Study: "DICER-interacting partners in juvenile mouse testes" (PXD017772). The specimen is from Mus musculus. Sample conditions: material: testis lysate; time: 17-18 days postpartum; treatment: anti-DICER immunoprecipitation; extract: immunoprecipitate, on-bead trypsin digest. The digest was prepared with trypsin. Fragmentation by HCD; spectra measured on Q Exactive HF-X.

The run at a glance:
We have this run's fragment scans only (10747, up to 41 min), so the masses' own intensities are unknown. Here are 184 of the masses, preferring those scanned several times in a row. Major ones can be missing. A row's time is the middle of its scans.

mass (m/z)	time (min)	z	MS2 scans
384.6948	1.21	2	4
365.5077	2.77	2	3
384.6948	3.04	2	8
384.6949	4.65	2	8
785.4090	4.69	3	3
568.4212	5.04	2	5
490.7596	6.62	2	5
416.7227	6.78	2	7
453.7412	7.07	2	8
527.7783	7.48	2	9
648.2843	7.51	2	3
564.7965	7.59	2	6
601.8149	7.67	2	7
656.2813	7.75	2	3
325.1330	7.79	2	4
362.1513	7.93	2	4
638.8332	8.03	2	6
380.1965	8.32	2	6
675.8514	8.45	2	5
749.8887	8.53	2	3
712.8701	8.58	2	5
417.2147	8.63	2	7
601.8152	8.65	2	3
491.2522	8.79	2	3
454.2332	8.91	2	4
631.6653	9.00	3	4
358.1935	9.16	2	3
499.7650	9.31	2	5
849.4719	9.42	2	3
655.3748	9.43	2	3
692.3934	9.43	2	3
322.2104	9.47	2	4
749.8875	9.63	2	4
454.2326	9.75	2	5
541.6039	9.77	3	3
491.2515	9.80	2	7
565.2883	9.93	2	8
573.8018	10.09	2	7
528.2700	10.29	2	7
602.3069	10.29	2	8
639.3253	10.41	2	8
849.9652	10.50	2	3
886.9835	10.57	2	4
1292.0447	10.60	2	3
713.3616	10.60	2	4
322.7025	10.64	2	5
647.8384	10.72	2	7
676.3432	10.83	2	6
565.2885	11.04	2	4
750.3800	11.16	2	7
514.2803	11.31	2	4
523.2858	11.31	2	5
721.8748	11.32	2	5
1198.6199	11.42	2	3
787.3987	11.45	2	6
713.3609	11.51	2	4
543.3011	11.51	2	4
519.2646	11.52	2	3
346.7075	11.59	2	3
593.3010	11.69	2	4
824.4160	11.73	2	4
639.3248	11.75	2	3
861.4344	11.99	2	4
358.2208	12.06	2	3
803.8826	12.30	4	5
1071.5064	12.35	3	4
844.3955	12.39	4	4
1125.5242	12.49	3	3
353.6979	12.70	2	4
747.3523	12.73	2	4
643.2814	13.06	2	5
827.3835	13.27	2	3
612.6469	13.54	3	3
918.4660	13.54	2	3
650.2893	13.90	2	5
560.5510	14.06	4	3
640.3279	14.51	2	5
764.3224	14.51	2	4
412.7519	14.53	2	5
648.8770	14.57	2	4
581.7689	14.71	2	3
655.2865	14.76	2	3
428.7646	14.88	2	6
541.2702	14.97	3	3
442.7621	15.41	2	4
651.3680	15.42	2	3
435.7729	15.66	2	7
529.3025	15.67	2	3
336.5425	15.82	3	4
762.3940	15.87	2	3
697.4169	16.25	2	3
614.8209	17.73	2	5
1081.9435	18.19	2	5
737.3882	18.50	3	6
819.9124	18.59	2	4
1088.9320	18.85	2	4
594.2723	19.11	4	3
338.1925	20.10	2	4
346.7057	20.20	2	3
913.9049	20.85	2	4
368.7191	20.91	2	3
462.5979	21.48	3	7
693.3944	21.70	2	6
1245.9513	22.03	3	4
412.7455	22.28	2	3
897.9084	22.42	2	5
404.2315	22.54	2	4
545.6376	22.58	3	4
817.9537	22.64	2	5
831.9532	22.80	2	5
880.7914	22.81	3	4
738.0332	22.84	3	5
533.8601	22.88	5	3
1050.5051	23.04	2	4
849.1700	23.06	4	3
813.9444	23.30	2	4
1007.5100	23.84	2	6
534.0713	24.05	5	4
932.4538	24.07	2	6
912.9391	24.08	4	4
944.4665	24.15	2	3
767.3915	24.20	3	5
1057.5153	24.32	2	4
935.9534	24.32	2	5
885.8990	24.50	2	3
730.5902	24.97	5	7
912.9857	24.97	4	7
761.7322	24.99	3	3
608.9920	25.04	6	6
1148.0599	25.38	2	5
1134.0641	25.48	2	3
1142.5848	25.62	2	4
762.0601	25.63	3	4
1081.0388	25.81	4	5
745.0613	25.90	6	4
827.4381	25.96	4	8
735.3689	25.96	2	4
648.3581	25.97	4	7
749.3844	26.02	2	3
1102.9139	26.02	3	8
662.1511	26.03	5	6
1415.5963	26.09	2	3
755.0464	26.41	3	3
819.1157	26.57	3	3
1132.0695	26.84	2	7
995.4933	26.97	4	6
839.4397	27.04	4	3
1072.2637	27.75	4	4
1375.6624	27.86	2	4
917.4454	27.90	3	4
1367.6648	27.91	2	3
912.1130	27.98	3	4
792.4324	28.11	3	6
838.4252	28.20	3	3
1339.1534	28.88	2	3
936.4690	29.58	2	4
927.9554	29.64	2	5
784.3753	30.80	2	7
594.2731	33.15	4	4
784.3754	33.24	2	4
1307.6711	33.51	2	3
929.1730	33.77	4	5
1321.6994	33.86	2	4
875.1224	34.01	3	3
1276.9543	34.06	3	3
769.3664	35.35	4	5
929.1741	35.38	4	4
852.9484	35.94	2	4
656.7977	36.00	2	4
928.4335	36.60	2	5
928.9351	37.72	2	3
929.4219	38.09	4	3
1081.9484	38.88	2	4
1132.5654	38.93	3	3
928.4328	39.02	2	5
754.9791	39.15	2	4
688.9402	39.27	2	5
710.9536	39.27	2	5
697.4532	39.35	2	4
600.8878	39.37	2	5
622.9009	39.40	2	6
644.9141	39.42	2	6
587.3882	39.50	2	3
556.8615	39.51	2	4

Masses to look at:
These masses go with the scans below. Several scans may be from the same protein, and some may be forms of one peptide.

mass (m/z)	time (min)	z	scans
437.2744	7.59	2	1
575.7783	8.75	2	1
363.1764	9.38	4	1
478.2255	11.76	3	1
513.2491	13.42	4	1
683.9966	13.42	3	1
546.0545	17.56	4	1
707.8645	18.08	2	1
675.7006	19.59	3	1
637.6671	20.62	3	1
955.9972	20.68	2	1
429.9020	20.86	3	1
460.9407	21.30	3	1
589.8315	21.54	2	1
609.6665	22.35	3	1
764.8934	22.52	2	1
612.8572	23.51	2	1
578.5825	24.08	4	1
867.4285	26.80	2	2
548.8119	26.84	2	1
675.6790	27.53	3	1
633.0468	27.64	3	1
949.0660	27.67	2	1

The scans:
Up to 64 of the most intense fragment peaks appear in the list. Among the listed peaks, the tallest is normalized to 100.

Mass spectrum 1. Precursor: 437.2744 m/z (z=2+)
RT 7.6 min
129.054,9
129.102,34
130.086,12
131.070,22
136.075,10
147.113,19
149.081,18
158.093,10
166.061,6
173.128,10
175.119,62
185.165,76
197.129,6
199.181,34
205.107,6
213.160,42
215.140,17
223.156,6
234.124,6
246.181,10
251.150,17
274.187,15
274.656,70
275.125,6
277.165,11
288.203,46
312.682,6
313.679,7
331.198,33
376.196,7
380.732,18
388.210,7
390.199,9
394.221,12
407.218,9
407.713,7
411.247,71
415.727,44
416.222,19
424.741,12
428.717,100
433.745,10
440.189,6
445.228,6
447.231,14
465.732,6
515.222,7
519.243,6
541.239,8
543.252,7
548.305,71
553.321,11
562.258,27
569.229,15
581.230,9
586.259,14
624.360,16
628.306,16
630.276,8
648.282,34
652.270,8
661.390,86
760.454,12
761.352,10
Fragment ions:
- y1+ +R, 175.119
- y2+ +V, 274.187
- y3+ +H, 411.247
- y4+ +H, 548.305
- y4++, 274.656
- y5+ +L, 661.390
- y5++, 331.198
- y6+ +V, 760.454
- y6++, 380.732
- b2+ +LV, 213.160
- y1-NH3+, 158.093
- y3-NH3+, 394.221
- a2+, 185.165
- int LH-CO, 223.156
- int LH, 251.150
- int HH, 275.125
- int LHH, 388.210
Call: LVLHHVR (very high)
From: Nephrocystin-3 (Nphp3, Q7TNH6)

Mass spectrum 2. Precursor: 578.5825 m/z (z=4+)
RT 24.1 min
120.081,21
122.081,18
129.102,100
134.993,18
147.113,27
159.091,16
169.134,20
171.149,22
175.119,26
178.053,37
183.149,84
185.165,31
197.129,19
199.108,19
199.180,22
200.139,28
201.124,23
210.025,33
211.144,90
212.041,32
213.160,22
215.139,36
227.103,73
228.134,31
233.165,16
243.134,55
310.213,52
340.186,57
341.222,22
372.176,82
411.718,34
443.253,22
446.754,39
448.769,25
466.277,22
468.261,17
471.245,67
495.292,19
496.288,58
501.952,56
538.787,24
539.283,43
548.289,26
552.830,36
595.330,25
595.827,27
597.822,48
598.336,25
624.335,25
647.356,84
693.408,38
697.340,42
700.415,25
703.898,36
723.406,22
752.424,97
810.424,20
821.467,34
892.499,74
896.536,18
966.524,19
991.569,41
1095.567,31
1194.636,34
Fragment ions:
- y1+ +R, 175.119
- y3+ +YK, 466.277
- y5+ +NL, 693.408
- y6+ +Q, 821.467
- y7+ +A, 892.499
- y7++, 446.754
- y8+ +V, 991.569
- y8++, 496.288
- y9++ +L, 552.830
- b2-H2O++, 120.081
- b9-H2O++, 538.787
- b9-NH3++, 539.283
- b10-H2O++, 595.330
- b10-NH3++, 595.827
Call: QKLHSC[+57.0215]LLNLLVAQNLYKR (high)
From: Nephrocystin-3 (Nphp3, Q7TNH6)
Further peaks fit a co-eluting peptide: IEEVPELPLVVEDKVEGYKK, 4+, precursor 579.07. Ions: y1+ 147.113, b2+ 243.134, b3+ 372.176, b4+ 471.245, y4+ 495.292, y5+ 624.335, b6+ 697.340, y6+ 723.406, b7+ 810.424, y8+ 966.524, y9+ 1095.567, y10+ 1194.636

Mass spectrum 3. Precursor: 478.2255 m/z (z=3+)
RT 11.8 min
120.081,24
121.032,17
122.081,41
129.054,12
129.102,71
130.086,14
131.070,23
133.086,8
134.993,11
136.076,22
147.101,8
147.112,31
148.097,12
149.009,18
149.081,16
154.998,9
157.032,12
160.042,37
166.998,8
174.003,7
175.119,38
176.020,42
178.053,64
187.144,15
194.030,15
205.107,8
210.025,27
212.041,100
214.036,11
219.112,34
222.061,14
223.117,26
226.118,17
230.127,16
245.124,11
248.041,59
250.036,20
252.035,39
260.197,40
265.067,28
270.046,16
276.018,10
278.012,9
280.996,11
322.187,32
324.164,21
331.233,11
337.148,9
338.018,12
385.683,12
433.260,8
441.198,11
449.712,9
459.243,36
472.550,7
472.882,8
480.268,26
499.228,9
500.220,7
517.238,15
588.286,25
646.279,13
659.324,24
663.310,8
Fragment ions:
- y1+ +R, 175.119
- y2+ +F, 322.187
- y3+ +H, 459.243
- y3++, 230.127
- y4+ +E, 588.286
- y5+ +A, 659.324
- b4+, 517.238
- b5+ +E, 646.279
- y6-NH3++, 385.683
- y7-H2O++, 449.712
- b3-NH3+, 337.148
- b4-H2O+, 499.228
- prec-NH3+++, 472.550
- immonium F, 120.081
- immonium Y, 136.076
- prec-NH3+++ isotope, 472.882
Call: [-17.0265]-QNKYEQAEHFR (very high)
From: Nephrocystin-3 (Nphp3, Q7TNH6)

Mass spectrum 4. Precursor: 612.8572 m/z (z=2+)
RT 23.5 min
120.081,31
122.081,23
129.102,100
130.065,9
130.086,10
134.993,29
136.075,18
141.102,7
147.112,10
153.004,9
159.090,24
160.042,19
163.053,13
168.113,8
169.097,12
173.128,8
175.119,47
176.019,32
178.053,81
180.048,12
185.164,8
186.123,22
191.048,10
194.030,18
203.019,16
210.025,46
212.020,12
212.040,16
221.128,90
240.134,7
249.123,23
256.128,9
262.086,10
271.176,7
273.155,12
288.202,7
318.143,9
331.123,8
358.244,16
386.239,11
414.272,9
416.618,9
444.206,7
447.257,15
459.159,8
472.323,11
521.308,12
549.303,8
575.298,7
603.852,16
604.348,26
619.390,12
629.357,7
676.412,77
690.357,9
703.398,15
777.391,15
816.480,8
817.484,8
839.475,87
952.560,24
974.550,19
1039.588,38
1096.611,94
Fragment ions:
- y1+ +R, 175.119
- y2+ +L, 288.202
- y4+ +AL, 472.323
- y5+ +F, 619.390
- y6+ +G, 676.412
- y7+ +Y, 839.475
- y8+ +L, 952.560
- y9+ +S, 1039.588
- y10+ +G, 1096.611
- b2+ +KG, 186.123
- b3+ +S, 273.155
- b4+ +L, 386.239
- b5+ +Y, 549.303
- y2-NH3+, 271.176
- b2-H2O+, 168.113
- b2-NH3+, 169.097
- b3-NH3+, 256.128
- a4+, 358.244
- a5+, 521.308
- prec-H2O++, 603.852
- prec-NH3++, 604.348
- immonium F, 120.081
- immonium Y, 136.075
Call: KGSLYGFALLR (very high)
From: Nephrocystin-3 (Nphp3, Q7TNH6)

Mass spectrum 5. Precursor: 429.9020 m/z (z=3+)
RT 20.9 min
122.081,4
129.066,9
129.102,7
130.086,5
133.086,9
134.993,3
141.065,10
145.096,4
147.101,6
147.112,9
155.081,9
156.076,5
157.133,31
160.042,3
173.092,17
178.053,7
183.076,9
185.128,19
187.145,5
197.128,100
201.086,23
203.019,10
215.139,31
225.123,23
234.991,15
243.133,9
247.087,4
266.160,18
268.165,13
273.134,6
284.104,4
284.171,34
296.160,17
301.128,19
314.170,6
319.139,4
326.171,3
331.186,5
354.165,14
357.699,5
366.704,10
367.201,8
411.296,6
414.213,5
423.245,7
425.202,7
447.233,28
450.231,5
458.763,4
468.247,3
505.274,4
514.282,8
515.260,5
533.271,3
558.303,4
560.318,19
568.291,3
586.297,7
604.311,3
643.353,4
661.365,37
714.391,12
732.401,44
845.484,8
Fragment ions:
- y1+ +K, 147.112
- y2+ +H, 284.171
- y3+ +Y, 447.233
- y4+ +L, 560.318
- y5+ +T, 661.365
- y5++, 331.186
- y6+ +A, 732.401
- y6++, 366.704
- y7+ +L, 845.484
- y7++, 423.245
- y8++ +A, 458.763
- b2+ +EL, 243.133
- y1-H2O+, 129.102
- y1-NH3+, 130.086
- y2-H2O+, 266.160
- y5-H2O+, 643.353
- y6-H2O+, 714.391
- y6-H2O++, 357.699
- y9-H2O++, 514.282
- b2-H2O+, 225.123
- b3-H2O+, 354.165
- b4-H2O+, 425.202
- a2+, 215.139
- int AT-CO, 145.096
- int AT-H2O, 155.081
- int AL-CO, 157.133
- int AT, 173.092
- int EA-H2O, 183.076
- int AL, 185.128
- int EA, 201.086
- int YH-CO, 273.134
- int LEA-H2O, 296.160
- int YH, 301.128
- int LEA, 314.170
- int LYH, 414.213
- int TLYH, 515.260
Call: ELEALATLYHK (very high)
From: Nephrocystin-3 (Nphp3, Q7TNH6)

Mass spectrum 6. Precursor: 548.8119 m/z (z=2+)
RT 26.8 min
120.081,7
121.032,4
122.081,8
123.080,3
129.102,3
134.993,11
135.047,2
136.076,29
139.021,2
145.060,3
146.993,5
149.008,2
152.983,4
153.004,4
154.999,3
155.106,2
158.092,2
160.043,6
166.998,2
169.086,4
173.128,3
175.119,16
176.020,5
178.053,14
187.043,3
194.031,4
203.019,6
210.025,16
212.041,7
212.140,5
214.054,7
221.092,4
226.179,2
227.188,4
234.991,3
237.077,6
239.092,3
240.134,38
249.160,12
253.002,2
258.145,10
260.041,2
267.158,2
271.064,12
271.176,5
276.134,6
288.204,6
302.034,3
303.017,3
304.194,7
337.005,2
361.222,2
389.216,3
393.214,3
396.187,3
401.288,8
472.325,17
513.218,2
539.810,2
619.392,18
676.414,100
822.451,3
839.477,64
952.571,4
Against scan 4, the neutral mass is about 128.09 Da lighter. Shared peaks include scan 4's y1+, y2+, y4+, y5+, y6+, y7+ and y8+. Shifted by that mass: scan 4's b3+ to 145.060 (b2+ here), b4+ to 258.145 (b3+ here).
Fragment ions:
- y1+ +R, 175.119
- y2+ +L, 288.204
- y3+ +L, 401.288
- y4+ +A, 472.325
- y5+ +F, 619.392
- y6+ +G, 676.414
- y7+ +Y, 839.477
- y8+ +L, 952.571
- b2+ +GS, 145.060
- b3+ +L, 258.145
- y1-NH3+, 158.092
- y2-NH3+, 271.176
- y7-NH3+, 822.451
- b3-H2O+, 240.134
- prec-H2O++, 539.810
- int YG, 221.092
- int GFA, 276.134
- int GFAL, 389.216
- immonium F, 120.081
- immonium Y, 136.076
Call: GSLYGFALLR (very high)
From: Nephrocystin-3 (Nphp3, Q7TNH6)

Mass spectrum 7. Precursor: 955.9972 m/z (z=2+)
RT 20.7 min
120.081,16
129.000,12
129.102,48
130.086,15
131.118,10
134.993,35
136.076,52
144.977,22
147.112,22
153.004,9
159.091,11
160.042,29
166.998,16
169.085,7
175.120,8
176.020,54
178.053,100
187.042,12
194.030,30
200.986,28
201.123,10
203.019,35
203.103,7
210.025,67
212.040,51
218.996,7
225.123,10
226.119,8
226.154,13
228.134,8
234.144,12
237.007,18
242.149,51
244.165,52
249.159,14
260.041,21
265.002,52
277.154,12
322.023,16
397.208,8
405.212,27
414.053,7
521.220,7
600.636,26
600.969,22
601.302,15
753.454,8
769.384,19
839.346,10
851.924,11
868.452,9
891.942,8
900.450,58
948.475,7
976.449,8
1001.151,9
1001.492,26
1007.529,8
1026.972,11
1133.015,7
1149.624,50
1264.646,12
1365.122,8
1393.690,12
Fragment ions:
- y1+ +K, 147.112
- y6+, 769.384
- y7+ +V, 868.452
- y10+ +PAL, 1149.624
- y11+ +D, 1264.646
- y12+ +E, 1393.690
- b2+ +LQ, 242.149
- b3+ +Y, 405.212
- y1-H2O+, 129.102
- y1-NH3+, 130.086
- b2-NH3+, 225.123
- int DPAL, 397.208
- int YLED, 521.220
- immonium Y, 136.076
Call: LQYLEDPALVSSYREK (very high)
From: Nephrocystin-3 (Nphp3, Q7TNH6)

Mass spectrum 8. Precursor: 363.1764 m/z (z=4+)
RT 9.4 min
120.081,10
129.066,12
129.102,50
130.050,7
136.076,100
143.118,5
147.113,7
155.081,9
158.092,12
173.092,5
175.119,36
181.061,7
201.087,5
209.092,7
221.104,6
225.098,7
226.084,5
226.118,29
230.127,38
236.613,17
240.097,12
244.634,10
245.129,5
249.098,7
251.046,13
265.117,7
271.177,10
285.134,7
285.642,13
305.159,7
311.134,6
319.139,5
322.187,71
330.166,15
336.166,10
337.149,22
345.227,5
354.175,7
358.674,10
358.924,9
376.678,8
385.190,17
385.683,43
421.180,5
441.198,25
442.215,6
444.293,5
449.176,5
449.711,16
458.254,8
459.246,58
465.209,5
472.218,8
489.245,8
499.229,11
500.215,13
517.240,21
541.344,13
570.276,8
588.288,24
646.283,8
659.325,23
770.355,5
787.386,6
Relative to scan 3, the neutral mass is about 17.02 Da heavier. The peaks in common include that scan's y1+, y2+, y3+, y3++, y4+ and y5+.
Fragment ions:
- y1+ +R, 175.119
- y2+ +F, 322.187
- y3+ +H, 459.246
- y3++, 230.127
- y4+ +E, 588.288
- y5+ +A, 659.325
- y5++, 330.166
- y6+ +Q, 787.386
- y1-NH3+, 158.092
- y2-NH3+, 305.159
- y3-NH3+, 442.215
- y4-H2O+, 570.276
- y4-H2O++, 285.642
- y6-NH3+, 770.355
- y6-H2O++, 385.190
- y6-NH3++, 385.683
- y7-H2O++, 449.711
- b2-H2O+, 225.098
- b2-NH3+, 226.084
- b3-NH3+, 354.175
- b4-NH3+, 517.240
- b5-NH3+, 646.283
- prec-H2O++++, 358.674
- prec-NH3++++, 358.924
- int AE-CO, 173.092
- int AE, 201.087
- int HF, 285.134
- immonium F, 120.081
- immonium Y, 136.076
Call: QNKYEQAEHFR (very high)
From: Nephrocystin-3 (Nphp3, Q7TNH6)

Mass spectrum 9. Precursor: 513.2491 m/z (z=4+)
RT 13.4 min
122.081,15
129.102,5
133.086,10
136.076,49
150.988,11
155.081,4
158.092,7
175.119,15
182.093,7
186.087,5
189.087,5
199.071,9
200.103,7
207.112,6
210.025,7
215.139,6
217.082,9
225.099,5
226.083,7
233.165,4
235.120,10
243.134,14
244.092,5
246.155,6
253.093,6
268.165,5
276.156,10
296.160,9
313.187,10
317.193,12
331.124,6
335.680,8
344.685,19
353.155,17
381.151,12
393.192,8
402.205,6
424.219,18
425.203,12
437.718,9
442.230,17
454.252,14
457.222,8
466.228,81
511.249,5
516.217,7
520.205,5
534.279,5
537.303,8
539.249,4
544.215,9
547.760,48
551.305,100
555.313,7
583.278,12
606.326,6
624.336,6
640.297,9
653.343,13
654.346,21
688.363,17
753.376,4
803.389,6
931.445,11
Fragment ions:
- y1+ +R, 175.119
- y2+ +A, 246.155
- y3+ +A, 317.193
- y4+ +H, 454.252
- y5+ +P, 551.305
- y5++, 276.156
- y6+ +H, 688.363
- y6++, 344.685
- y7+ +D, 803.389
- y8++ +A, 437.718
- y9+ +G, 931.445
- y9++, 466.228
- y10++ +Y, 547.760
- y11++ +A, 583.278
- y12++ +N, 640.297
- b2+ +QA, 200.103
- b3+ +L, 313.187
- b4+ +E, 442.230
- b5+ +I, 555.313
- y1-NH3+, 158.092
- y5-NH3+, 534.279
- y7-H2O++, 393.192
- y9-H2O++, 457.222
- y10-NH3++, 539.249
- b2-H2O+, 182.093
- b3-NH3+, 296.160
- b4-H2O+, 424.219
- b4-NH3+, 425.203
- b5-H2O+, 537.303
- b6-H2O+, 624.336
- b7-H2O+, 753.376
- int NA, 186.087
- int SE-CO, 189.087
- int SE-H2O, 199.071
- int LE-CO, 215.139
- int SE, 217.082
- int DH-CO, 225.099
- int EN-H2O, 226.083
- int HP, 235.120
- int LE, 243.134
- int EN, 244.092
- int DH, 253.093
- int SEN, 331.124
- int GADH, 381.151
- immonium Y, 136.076
Call: QALEISENAYGADHPHAAR (very high)
From: Nephrocystin-3 (Nphp3, Q7TNH6)

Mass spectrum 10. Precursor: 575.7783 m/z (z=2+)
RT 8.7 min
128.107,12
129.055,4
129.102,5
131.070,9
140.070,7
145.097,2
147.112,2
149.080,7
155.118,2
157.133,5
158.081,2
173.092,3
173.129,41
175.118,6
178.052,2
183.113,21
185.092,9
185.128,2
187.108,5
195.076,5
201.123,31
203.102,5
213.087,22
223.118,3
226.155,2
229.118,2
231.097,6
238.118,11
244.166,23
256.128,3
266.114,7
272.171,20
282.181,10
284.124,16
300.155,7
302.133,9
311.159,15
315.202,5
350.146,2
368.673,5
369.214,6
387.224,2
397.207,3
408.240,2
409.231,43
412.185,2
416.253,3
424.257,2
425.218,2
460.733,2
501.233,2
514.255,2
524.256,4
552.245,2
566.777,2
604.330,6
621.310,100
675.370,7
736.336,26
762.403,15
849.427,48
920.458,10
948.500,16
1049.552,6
Fragment ions:
- y1+ +R, 175.118
- y2+ +P, 272.171
- y3+ +H, 409.231
- y4+ +D, 524.256
- y5+ +P, 621.310
- y5++, 311.159
- y6+ +D, 736.336
- y6++, 368.673
- y7+ +L, 849.427
- y7++, 425.218
- y8+ +A, 920.458
- y8++, 460.733
- b2+ +ET, 231.097
- b3+ +A, 302.133
- b2-H2O+, 213.087
- b3-H2O+, 284.124
- b4-H2O+, 397.207
- a2+, 203.102
- prec-H2O++, 566.777
- int TA-CO, 145.097
- int AL-CO, 157.133
- int TA, 173.092
- int AL, 185.128
- int LD-CO, 201.123
- int LD, 229.118
- int ALD, 300.155
- int PDH, 350.146
Call: ETALDPDHPR (very high)
From: Nephrocystin-3 (Nphp3, Q7TNH6)

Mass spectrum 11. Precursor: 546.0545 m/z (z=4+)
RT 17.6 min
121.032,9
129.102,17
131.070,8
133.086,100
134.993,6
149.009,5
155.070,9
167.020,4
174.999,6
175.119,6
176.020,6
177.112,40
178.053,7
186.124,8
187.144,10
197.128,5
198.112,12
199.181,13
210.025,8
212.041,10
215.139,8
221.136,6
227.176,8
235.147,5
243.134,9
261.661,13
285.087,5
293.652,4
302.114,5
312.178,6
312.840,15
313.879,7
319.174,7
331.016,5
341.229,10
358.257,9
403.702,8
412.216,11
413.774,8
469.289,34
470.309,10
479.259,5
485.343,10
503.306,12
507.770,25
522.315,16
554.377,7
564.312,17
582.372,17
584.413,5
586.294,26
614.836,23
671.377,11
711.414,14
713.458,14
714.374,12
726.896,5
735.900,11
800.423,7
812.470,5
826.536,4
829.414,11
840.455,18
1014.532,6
Fragment ions:
- y1+ +R, 175.119
- y5+, 586.294
- y5++, 293.652
- y7+ +DK, 829.414
- y8++ +K, 479.259
- y9+ +G, 1014.532
- y9++, 507.770
- y10++ +L, 564.312
- y11++ +T, 614.836
- y12++ +L, 671.377
- y13++ +E, 735.900
- y14++ +E, 800.423
- b3+ +RAL, 341.229
- b4+ +Q, 469.289
- b4++, 235.147
- b5+ +L, 582.372
- b6+ +E, 711.414
- b7+ +E, 840.455
- y13-H2O++, 726.896
- b7-NH3++, 412.216
- a5+, 554.377
Call: RALQLEELTLGKDKPENAR (very high)
From: Nephrocystin-3 (Nphp3, Q7TNH6)

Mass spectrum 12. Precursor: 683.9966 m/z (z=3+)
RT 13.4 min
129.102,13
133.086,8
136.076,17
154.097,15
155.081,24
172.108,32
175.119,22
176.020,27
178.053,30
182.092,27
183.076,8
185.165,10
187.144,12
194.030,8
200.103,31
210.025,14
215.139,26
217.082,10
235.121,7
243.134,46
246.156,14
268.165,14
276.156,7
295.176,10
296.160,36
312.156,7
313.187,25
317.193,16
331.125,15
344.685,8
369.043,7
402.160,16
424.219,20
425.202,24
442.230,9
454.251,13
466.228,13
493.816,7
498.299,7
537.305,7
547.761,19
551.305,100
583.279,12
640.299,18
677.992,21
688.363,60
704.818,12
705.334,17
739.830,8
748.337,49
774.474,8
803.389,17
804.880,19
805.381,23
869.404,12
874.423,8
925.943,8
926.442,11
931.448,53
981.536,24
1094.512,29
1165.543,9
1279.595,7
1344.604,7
Same neutral mass as scan 9, in a different charge state and at about the same time. The peaks in common include that scan's y6+, y6++, y7+, y9+, y9++, y10++, y11++ and y12++.
Fragment ions:
- y1+ +R, 175.119
- y2+ +A, 246.156
- y3+ +A, 317.193
- y4+ +H, 454.251
- y5+ +P, 551.305
- y5++, 276.156
- y6+ +H, 688.363
- y6++, 344.685
- y7+ +D, 803.389
- y8+ +A, 874.423
- y9+ +G, 931.448
- y9++, 466.228
- y10+ +Y, 1094.512
- y10++, 547.761
- y11+ +A, 1165.543
- y11++, 583.279
- y12+ +N, 1279.595
- y12++, 640.299
- y13++ +E, 704.818
- y14++ +S, 748.337
- y15++ +I, 804.880
- y16++ +E, 869.404
- y17++ +L, 925.943
- b2+ +QA, 200.103
- b3+ +L, 313.187
- b4+ +E, 442.230
- y14-NH3++, 739.830
- b2-H2O+, 182.092
- b2-NH3+, 183.076
- b3-H2O+, 295.176
- b3-NH3+, 296.160
- b4-H2O+, 424.219
- b4-NH3+, 425.202
- b5-H2O+, 537.305
- b13-H2O+, 1344.604
- a2+, 172.108
- prec-H2O+++, 677.992
- int LE-CO, 215.139
- int SE, 217.082
- int LE, 243.134
- int SEN, 331.125
- int SENA, 402.160
- immonium Y, 136.076
- y15++ isotope, 805.381
- y17++ isotope, 926.442
Call: QALEISENAYGADHPHAAR (very high)
From: Nephrocystin-3 (Nphp3, Q7TNH6)

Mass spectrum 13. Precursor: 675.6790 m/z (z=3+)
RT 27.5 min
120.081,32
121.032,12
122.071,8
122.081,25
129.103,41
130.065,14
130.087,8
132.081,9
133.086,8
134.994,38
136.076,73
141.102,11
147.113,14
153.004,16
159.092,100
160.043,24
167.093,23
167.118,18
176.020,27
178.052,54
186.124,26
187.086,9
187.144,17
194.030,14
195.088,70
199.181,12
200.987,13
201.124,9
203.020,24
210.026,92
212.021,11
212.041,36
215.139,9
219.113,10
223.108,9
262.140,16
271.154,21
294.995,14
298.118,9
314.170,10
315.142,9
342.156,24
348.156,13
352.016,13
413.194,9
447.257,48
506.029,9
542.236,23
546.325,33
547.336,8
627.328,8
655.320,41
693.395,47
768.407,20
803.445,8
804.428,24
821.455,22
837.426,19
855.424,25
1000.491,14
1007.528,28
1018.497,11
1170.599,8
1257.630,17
Fragment ions:
- y1+ +K, 147.113
- y2+ +D, 262.140
- y4+ +GK, 447.257
- y5+ +V, 546.325
- y6+ +F, 693.395
- y7+ +Q, 821.455
- y8+ +W, 1007.528
- y9+ +Y, 1170.599
- y10+ +S, 1257.630
- b2+ +GH, 195.088
- b3+ +F, 342.156
- b4+ +A, 413.194
- b5+ +E, 542.236
- b6+ +L, 655.320
- b7+ +L, 768.407
- b9+ +SY, 1018.497
- y1-H2O+, 129.103
- y1-NH3+, 130.087
- y7-H2O+, 803.445
- y7-NH3+, 804.428
- b8-H2O+, 837.426
- b9-H2O+, 1000.491
- a2+, 167.093
- a6+, 627.328
- int GK, 186.124
- int LS, 201.124
- int FA, 219.113
- int AEL, 314.170
- int FAE, 348.156
- immonium F, 120.081
- immonium Y, 136.076
- immonium W, 159.092
Call: GHFAELLSYWQFVGKDK (very high)
From: Nephrocystin-3 (Nphp3, Q7TNH6)

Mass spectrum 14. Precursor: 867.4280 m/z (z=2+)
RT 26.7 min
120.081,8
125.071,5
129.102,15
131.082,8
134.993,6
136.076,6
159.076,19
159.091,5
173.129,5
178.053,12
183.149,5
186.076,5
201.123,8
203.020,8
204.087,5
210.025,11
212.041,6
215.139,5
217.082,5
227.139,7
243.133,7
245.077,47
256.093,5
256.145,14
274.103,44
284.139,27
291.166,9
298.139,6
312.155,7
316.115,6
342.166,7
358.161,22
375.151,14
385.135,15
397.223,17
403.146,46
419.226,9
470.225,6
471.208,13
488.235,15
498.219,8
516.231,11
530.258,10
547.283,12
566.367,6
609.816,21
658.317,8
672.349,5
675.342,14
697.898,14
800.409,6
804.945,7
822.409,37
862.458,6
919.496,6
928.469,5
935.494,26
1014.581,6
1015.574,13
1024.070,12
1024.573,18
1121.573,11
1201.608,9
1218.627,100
Fragment ions:
- y3+ +GSK, 291.166
- y4+ +Q, 419.226
- y5+ +Q, 547.283
- y6+ +Q, 675.342
- y7+ +F, 822.409
- y8+ +L, 935.494
- y9+ +W, 1121.573
- y10+ +P, 1218.627
- y10++, 609.816
- b2+ +SA, 159.076
- b3+ +D, 274.103
- b4+ +E, 403.146
- b5+ +L, 516.231
- y1-H2O+, 129.102
- y5-NH3+, 530.258
- y6-NH3+, 658.317
- y10-NH3+, 1201.608
- b3-H2O+, 256.093
- b4-H2O+, 385.135
- b5-H2O+, 498.219
- a2+, 131.082
- a4+, 375.151
- a5+, 488.235
- int EL-CO, 215.139
- int DE-CO, 217.082
- int EL, 243.133
- int DE, 245.077
- int PW-CO, 256.145
- int PW, 284.139
- int ADE, 316.115
- int DEL, 358.161
- int LPW, 397.223
- int PWLFQ, 672.349
- int PWLFQQ, 800.409
- immonium F, 120.081
- immonium W, 159.091
Call: SADELPWLFQQQGSK (very high)
From: Nephrocystin-3 (Nphp3, Q7TNH6)

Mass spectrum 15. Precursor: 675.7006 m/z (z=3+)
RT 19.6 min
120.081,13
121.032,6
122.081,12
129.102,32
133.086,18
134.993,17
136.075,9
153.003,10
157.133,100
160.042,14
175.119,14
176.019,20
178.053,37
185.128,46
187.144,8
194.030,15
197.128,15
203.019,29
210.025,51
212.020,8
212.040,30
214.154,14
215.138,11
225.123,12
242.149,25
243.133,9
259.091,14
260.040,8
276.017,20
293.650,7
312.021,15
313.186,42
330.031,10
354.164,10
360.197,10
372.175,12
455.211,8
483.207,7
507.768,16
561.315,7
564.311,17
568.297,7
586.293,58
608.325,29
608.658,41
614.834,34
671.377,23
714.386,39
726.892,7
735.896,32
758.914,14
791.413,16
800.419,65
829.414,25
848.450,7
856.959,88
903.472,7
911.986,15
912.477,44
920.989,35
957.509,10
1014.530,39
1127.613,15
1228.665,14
Relative to scan 11, the neutral mass is about 156.11 Da lighter. The peaks in common include that scan's y7+, y9+, y9++, y10++, y11++, y12++, y13++ and y14++. Shifted by that mass: that scan's b4+ to 313.186 (b3+ here).
Fragment ions:
- y1+ +R, 175.119
- y3+ +NA, 360.197
- y5+ +PE, 586.293
- y5++, 293.650
- y6+ +K, 714.386
- y7+ +D, 829.414
- y8+ +K, 957.509
- y9+ +G, 1014.530
- y9++, 507.768
- y10+ +L, 1127.613
- y10++, 564.311
- y11+ +T, 1228.665
- y11++, 614.834
- y12++ +L, 671.377
- y13++ +E, 735.896
- y14++ +E, 800.419
- y15++ +L, 856.959
- y16++ +Q, 920.989
- b2+ +AL, 185.128
- b3+ +Q, 313.186
- y13-H2O++, 726.892
- y14-H2O++, 791.413
- y15-NH3++, 848.450
- y16-H2O++, 911.986
- y16-NH3++, 912.477
- a2+, 157.133
- int LT-CO, 187.144
- int LT-H2O, 197.128
- int LQ-CO, 214.154
- int LT, 215.138
- int LE-H2O, 225.123
- int LQ, 242.149
- int LE, 243.133
- int EE, 259.091
- int LEE-H2O, 354.164
- int LEE, 372.175
Call: ALQLEELTLGKDKPENAR (very high)
From: Nephrocystin-3 (Nphp3, Q7TNH6)

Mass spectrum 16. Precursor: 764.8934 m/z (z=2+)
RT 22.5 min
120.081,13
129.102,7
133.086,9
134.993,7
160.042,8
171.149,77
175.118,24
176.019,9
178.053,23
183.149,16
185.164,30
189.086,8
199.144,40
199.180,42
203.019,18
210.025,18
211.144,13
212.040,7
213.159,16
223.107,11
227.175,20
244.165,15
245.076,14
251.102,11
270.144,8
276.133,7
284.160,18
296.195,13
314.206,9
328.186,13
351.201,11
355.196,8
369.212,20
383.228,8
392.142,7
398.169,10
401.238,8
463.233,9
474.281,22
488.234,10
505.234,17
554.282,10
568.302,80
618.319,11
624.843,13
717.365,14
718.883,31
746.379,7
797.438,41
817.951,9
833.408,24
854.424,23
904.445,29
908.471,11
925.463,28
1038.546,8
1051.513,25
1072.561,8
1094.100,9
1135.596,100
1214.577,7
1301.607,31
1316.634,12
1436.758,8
Fragment ions:
- y1+ +R, 175.118
- y4+ +SQD, 505.234
- y5+ +L, 618.319
- y6+ +Q, 746.379
- y7+ +S, 833.408
- y8+ +A, 904.445
- y9+ +F, 1051.513
- y10+ +Y, 1214.577
- y11+ +S, 1301.607
- b2+ +LI, 227.175
- b3+ +S, 314.206
- b3-H2O+, 296.195
- a2+, 199.180
- int SYF, 398.169
- immonium F, 120.081
Call: LISYFASQLSQDR picked at isotope +1 (very high)
From: Nephrocystin-3 (Nphp3, Q7TNH6)

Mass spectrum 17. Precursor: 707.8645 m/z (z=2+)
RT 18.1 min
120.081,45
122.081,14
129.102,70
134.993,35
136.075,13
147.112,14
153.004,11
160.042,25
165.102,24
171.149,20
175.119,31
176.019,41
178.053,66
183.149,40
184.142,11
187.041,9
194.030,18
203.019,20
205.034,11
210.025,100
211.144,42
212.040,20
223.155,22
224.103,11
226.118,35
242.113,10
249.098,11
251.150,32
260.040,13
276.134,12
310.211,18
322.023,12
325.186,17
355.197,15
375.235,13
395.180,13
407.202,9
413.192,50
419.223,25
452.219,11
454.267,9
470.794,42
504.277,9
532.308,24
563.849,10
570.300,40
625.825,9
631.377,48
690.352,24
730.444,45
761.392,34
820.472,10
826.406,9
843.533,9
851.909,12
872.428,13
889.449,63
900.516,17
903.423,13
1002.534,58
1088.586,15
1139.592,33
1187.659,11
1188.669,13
Fragment ions:
- y1+ +R, 175.119
- y3+ +TV, 375.235
- y4+ +E, 504.277
- y5+ +W, 690.352
- y6+ +A, 761.392
- y7+ +Q, 889.449
- y8+ +L, 1002.534
- y9+ +H, 1139.592
- y9++, 570.300
- b2+ +FQ, 276.134
- b3+ +H, 413.192
- y7-NH3+, 872.428
- b3-H2O+, 395.180
- immonium F, 120.081
Call: FQHLQAWETVR (very high)
From: Nephrocystin-3 (Nphp3, Q7TNH6)

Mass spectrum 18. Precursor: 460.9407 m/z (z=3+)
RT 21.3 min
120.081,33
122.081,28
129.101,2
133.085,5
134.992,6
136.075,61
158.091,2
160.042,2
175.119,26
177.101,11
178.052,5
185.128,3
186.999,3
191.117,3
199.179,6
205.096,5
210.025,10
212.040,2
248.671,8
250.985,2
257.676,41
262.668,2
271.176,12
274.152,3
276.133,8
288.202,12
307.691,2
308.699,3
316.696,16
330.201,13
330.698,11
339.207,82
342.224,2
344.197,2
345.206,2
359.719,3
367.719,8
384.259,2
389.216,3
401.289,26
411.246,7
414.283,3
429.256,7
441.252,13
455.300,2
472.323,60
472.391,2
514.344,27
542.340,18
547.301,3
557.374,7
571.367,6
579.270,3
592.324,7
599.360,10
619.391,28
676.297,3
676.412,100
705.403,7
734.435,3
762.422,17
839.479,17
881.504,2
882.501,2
Compared with scan 4, the neutral mass is about 156.10 Da heavier. The peaks in common include that scan's y1+, y2+, y4+, y5+, y6+ and y7+. Moved by the same mass: scan 4's b2+ to 342.224 (b3+ here), b3+ to 429.256 (b4+ here), b4+ to 542.340 (b5+ here), b5+ to 705.403 (b6+ here).
Fragment ions:
- y1+ +R, 175.119
- y2+ +L, 288.202
- y3+ +L, 401.289
- y4+ +A, 472.323
- y5+ +F, 619.391
- y6+ +G, 676.412
- y7+ +Y, 839.479
- b3+ +RKG, 342.224
- b4+ +S, 429.256
- b5+ +L, 542.340
- b6+ +Y, 705.403
- b7+ +G, 762.422
- y1-NH3+, 158.091
- y2-NH3+, 271.176
- y3-NH3+, 384.259
- y4-NH3+, 455.300
- b4-H2O+, 411.246
- b5-H2O++, 262.668
- b6-H2O++, 344.197
- a5+, 514.344
- int GF-CO, 177.101
- int AL, 185.128
- int GF, 205.096
- int GFA, 276.133
- int GFAL, 389.216
- immonium F, 120.081
- immonium Y, 136.075
Call: RKGSLYGFALLR (very high)
From: Nephrocystin-3 (Nphp3, Q7TNH6)

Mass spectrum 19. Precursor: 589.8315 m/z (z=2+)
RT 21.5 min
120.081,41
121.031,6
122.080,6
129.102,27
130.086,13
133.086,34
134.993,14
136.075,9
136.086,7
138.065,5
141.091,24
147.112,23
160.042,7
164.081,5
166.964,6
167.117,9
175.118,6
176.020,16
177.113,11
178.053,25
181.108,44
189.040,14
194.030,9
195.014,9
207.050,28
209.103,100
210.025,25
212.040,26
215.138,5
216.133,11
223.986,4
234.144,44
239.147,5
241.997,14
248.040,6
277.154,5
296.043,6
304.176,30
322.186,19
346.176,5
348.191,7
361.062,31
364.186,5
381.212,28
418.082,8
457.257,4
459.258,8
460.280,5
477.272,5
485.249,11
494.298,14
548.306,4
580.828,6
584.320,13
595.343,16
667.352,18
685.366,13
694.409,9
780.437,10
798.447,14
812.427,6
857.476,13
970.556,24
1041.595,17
Fragment ions:
- y1+ +K, 147.112
- y2+ +S, 234.144
- y3+ +F, 381.212
- y4+ +L, 494.298
- y5+ +T, 595.343
- y6+ +V, 694.409
- y7+ +Y, 857.476
- y8+ +L, 970.556
- y9+ +A, 1041.595
- b2+ +HA, 209.103
- b3+ +L, 322.186
- b4+ +Y, 485.249
- b5+ +V, 584.320
- b6+ +T, 685.366
- b7+ +L, 798.447
- y1-H2O+, 129.102
- y1-NH3+, 130.086
- y2-H2O+, 216.133
- y3-NH3+, 364.186
- y4-NH3+, 477.272
- b3-H2O+, 304.176
- b6-H2O+, 667.352
- b7-H2O+, 780.437
- a2+, 181.108
- a4+, 457.257
- prec-H2O++, 580.828
- int TL, 215.138
- int LY, 277.154
- int ALY, 348.191
- immonium F, 120.081
- immonium Y, 136.075
Call: HALYVTLFSK (very high)
From: Nephrocystin-3 (Nphp3, Q7TNH6)

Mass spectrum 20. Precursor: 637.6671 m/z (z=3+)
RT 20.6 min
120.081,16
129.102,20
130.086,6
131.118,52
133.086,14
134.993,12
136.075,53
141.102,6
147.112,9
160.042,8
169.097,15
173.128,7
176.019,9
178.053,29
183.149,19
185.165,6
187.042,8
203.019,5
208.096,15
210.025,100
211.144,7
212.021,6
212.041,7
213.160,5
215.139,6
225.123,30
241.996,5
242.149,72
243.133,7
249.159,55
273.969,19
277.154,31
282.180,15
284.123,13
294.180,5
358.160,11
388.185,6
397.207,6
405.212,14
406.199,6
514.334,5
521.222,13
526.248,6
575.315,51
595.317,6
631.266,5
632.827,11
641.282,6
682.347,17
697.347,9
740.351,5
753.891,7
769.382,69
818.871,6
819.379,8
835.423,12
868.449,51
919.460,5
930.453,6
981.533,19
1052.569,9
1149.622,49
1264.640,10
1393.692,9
The same neutral mass as scan 7, in a different charge state and at about the same time. The peaks in common include scan 7's b2+, b3+, y1+, y6+, y7+, y10+, y11+ and y12+.
Fragment ions:
- y1+ +K, 147.112
- y4+ +YRE, 595.317
- y5+ +S, 682.347
- y6+ +S, 769.382
- y7+ +V, 868.449
- y8+ +L, 981.533
- y9+ +A, 1052.569
- y10+ +P, 1149.622
- y10++, 575.315
- y11+ +D, 1264.640
- y11++, 632.827
- y12+ +E, 1393.692
- y12++, 697.347
- y13++ +L, 753.891
- y14++ +Y, 835.423
- b2+ +LQ, 242.149
- b3+ +Y, 405.212
- b8+, 930.453
- y1-H2O+, 129.102
- y1-NH3+, 130.086
- b2-NH3+, 225.123
- b3-NH3+, 388.185
- int PA-CO, 141.102
- int PA, 169.097
- int LV-CO, 185.165
- int LV, 213.160
- int LE-CO, 215.139
- int LE, 243.133
- int YL-CO, 249.159
- int YL, 277.154
- int PAL, 282.180
- int DPA, 284.123
- int LED, 358.160
- int DPAL, 397.207
- int YLED, 521.222
- immonium Y, 136.075
Call: LQYLEDPALVSSYREK (very high)
From: Nephrocystin-3 (Nphp3, Q7TNH6)

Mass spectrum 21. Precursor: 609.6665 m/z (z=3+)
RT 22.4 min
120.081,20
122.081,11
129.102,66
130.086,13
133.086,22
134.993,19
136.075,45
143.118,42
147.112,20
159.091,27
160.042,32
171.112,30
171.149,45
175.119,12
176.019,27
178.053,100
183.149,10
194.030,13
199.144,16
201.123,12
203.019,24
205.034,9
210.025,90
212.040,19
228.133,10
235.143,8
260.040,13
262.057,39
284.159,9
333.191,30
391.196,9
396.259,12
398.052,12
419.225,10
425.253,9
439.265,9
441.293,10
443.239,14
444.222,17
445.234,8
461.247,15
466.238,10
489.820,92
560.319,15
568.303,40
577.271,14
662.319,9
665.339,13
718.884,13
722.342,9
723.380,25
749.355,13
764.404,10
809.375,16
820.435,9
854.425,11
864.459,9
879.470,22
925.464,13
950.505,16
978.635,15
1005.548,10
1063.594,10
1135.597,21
Fragment ions:
- y1+ +K, 147.112
- y2+ +W, 333.191
- y3+ +Q, 461.247
- y4+ +V, 560.319
- y5+ +Y, 723.380
- y7+ +GV, 879.470
- y8+ +A, 950.505
- y9+ +L, 1063.594
- y15++, 864.459
- b2+ +VA, 171.112
- b7+, 764.404
- b10+ +LAG, 1005.548
- y1-H2O+, 129.102
- y1-NH3+, 130.086
- y3-H2O+, 443.239
- y3-NH3+, 444.222
- y14-NH3++, 820.435
- a2+, 143.118
- int AGV, 228.133
- int YVQ, 391.196
- int GVYV, 419.225
- int QSLH, 466.238
- immonium Y, 136.075
- immonium W, 159.091
Call: VAQSLHQLAGVYVQWK (very high)
From: Nephrocystin-3 (Nphp3, Q7TNH6)

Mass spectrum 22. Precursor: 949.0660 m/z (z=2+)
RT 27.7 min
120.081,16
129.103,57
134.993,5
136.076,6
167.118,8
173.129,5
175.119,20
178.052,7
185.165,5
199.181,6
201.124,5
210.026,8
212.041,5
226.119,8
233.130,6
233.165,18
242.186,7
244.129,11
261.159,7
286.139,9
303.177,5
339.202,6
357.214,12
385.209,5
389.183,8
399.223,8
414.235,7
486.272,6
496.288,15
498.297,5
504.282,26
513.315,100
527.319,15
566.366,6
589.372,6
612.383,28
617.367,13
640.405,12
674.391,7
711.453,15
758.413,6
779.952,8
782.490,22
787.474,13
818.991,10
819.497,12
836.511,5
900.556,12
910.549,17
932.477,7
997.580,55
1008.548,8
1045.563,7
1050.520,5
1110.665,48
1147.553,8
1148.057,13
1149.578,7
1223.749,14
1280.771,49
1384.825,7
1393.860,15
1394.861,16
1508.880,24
Fragment ions:
- y1+ +R, 175.119
- y2+ +Q, 303.177
- y4+ +PL, 513.315
- y5+ +V, 612.383
- y6+ +V, 711.453
- y7+ +A, 782.490
- y8+ +Q, 910.549
- y9+ +S, 997.580
- y10+ +L, 1110.665
- y11+ +L, 1223.749
- y12+ +G, 1280.771
- y13+ +L, 1393.860
- y14+ +D, 1508.880
- y15++ +K, 818.991
- b2+ +FL, 261.159
- b4+ +KD, 504.282
- b5+ +L, 617.367
- b6+ +G, 674.391
- b7+ +L, 787.474
- b8+ +L, 900.556
- b13+, 1384.825
- y4-NH3+, 496.288
- b4-H2O+, 486.272
- a2+, 233.165
- a5+, 589.372
- int LS-CO, 173.129
- int LS, 201.124
- int LK, 242.186
- int KD, 244.129
- int DLG, 286.139
- int PLQ, 339.202
- int LKD, 357.214
- int DLGL, 399.223
- int KDLG, 414.235
- immonium F, 120.081
- y15++ isotope, 819.497
- y13+ isotope, 1394.861
Call: FLKDLGLLSQAVVPLQR (very high)
From: Nephrocystin-3 (Nphp3, Q7TNH6)

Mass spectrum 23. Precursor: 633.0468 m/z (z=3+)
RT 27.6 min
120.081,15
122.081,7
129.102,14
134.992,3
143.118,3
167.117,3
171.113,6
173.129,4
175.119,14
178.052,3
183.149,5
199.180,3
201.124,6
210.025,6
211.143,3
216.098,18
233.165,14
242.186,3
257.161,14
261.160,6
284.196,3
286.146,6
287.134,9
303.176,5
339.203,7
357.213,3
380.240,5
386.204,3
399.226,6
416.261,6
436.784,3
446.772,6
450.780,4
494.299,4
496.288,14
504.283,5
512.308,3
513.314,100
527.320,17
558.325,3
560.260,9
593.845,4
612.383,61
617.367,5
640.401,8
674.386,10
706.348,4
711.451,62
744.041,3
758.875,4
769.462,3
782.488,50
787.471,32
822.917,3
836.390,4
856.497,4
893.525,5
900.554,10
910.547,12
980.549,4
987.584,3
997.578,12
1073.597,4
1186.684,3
Same neutral mass as scan 22, in a different charge state and at about the same time. The peaks in common include that scan's y1+, y2+, y4+, y5+, y6+, y7+, y8+ and y9+.
Fragment ions:
- y1+ +R, 175.119
- y2+ +Q, 303.176
- y3+ +L, 416.261
- y4+ +P, 513.314
- y4++, 257.161
- y5+ +V, 612.383
- y6+ +V, 711.451
- y7+ +A, 782.488
- y8+ +Q, 910.547
- y9+ +S, 997.578
- b2+ +FL, 261.160
- b4+ +KD, 504.283
- b5+ +L, 617.367
- b6+ +G, 674.386
- b7+ +L, 787.471
- b8+ +L, 900.554
- b8++, 450.780
- b9+ +S, 987.584
- b9++, 494.299
- b10++ +Q, 558.325
- b11+ +A, 1186.684
- b11++, 593.845
- y4-NH3+, 496.288
- y8-NH3+, 893.525
- y9-NH3+, 980.549
- b7-H2O+, 769.462
- a2+, 233.165
- int LG-CO, 143.118
- int LG, 171.113
- int LS-CO, 173.129
- int PL-CO, 183.149
- int LS, 201.124
- int PL, 211.143
- int SQ, 216.098
- int LK, 242.186
- int LGL, 284.196
- int SQA, 287.134
- int PLQ, 339.203
- int LKD, 357.213
- int SQAV, 386.204
- int DLGL, 399.226
- immonium F, 120.081
Call: FLKDLGLLSQAVVPLQR (very high)
From: Nephrocystin-3 (Nphp3, Q7TNH6)

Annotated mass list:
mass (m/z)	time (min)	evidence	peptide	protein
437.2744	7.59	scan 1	LVLHHVR	Nphp3
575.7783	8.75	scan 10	ETALDPDHPR	Nphp3
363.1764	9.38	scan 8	QNKYEQAEHFR	Nphp3
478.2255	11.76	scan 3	[-17.0265]-QNKYEQAEHFR	Nphp3
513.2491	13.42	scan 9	QALEISENAYGADHPHAAR	Nphp3
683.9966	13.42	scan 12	QALEISENAYGADHPHAAR	Nphp3
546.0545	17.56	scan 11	RALQLEELTLGKDKPENAR	Nphp3
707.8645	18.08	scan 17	FQHLQAWETVR	Nphp3
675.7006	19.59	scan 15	ALQLEELTLGKDKPENAR	Nphp3
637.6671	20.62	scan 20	LQYLEDPALVSSYREK	Nphp3
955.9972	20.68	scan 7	LQYLEDPALVSSYREK	Nphp3
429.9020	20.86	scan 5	ELEALATLYHK	Nphp3
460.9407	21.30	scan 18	RKGSLYGFALLR	Nphp3
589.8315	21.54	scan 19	HALYVTLFSK	Nphp3
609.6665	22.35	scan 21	VAQSLHQLAGVYVQWK	Nphp3
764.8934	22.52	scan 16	LISYFASQLSQDR picked at isotope +1	Nphp3
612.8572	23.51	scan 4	KGSLYGFALLR	Nphp3
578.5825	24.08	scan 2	QKLHSC[+57.0215]LLNLLVAQNLYKR	Nphp3
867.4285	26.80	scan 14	SADELPWLFQQQGSK	Nphp3
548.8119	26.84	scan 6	GSLYGFALLR	Nphp3
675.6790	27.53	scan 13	GHFAELLSYWQFVGKDK	Nphp3
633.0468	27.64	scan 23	FLKDLGLLSQAVVPLQR	Nphp3
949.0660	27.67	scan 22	FLKDLGLLSQAVVPLQR	Nphp3

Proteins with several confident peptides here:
- Scans 1, 2, 3, 4, 5, 6, 7, 8, 9, 10, 11, 12, 13, 14, 15, 16, 17, 18, 19, 20, 21, 22 and 23: 19 peptides of Nephrocystin-3 (Nphp3, Q7TNH6). These scans cover residues 707-716, 746-752, 817-856, 861-911, 947-963, 969-994, 1005-1045, 1058-1069 and 1071-1089 of its 1325 residues.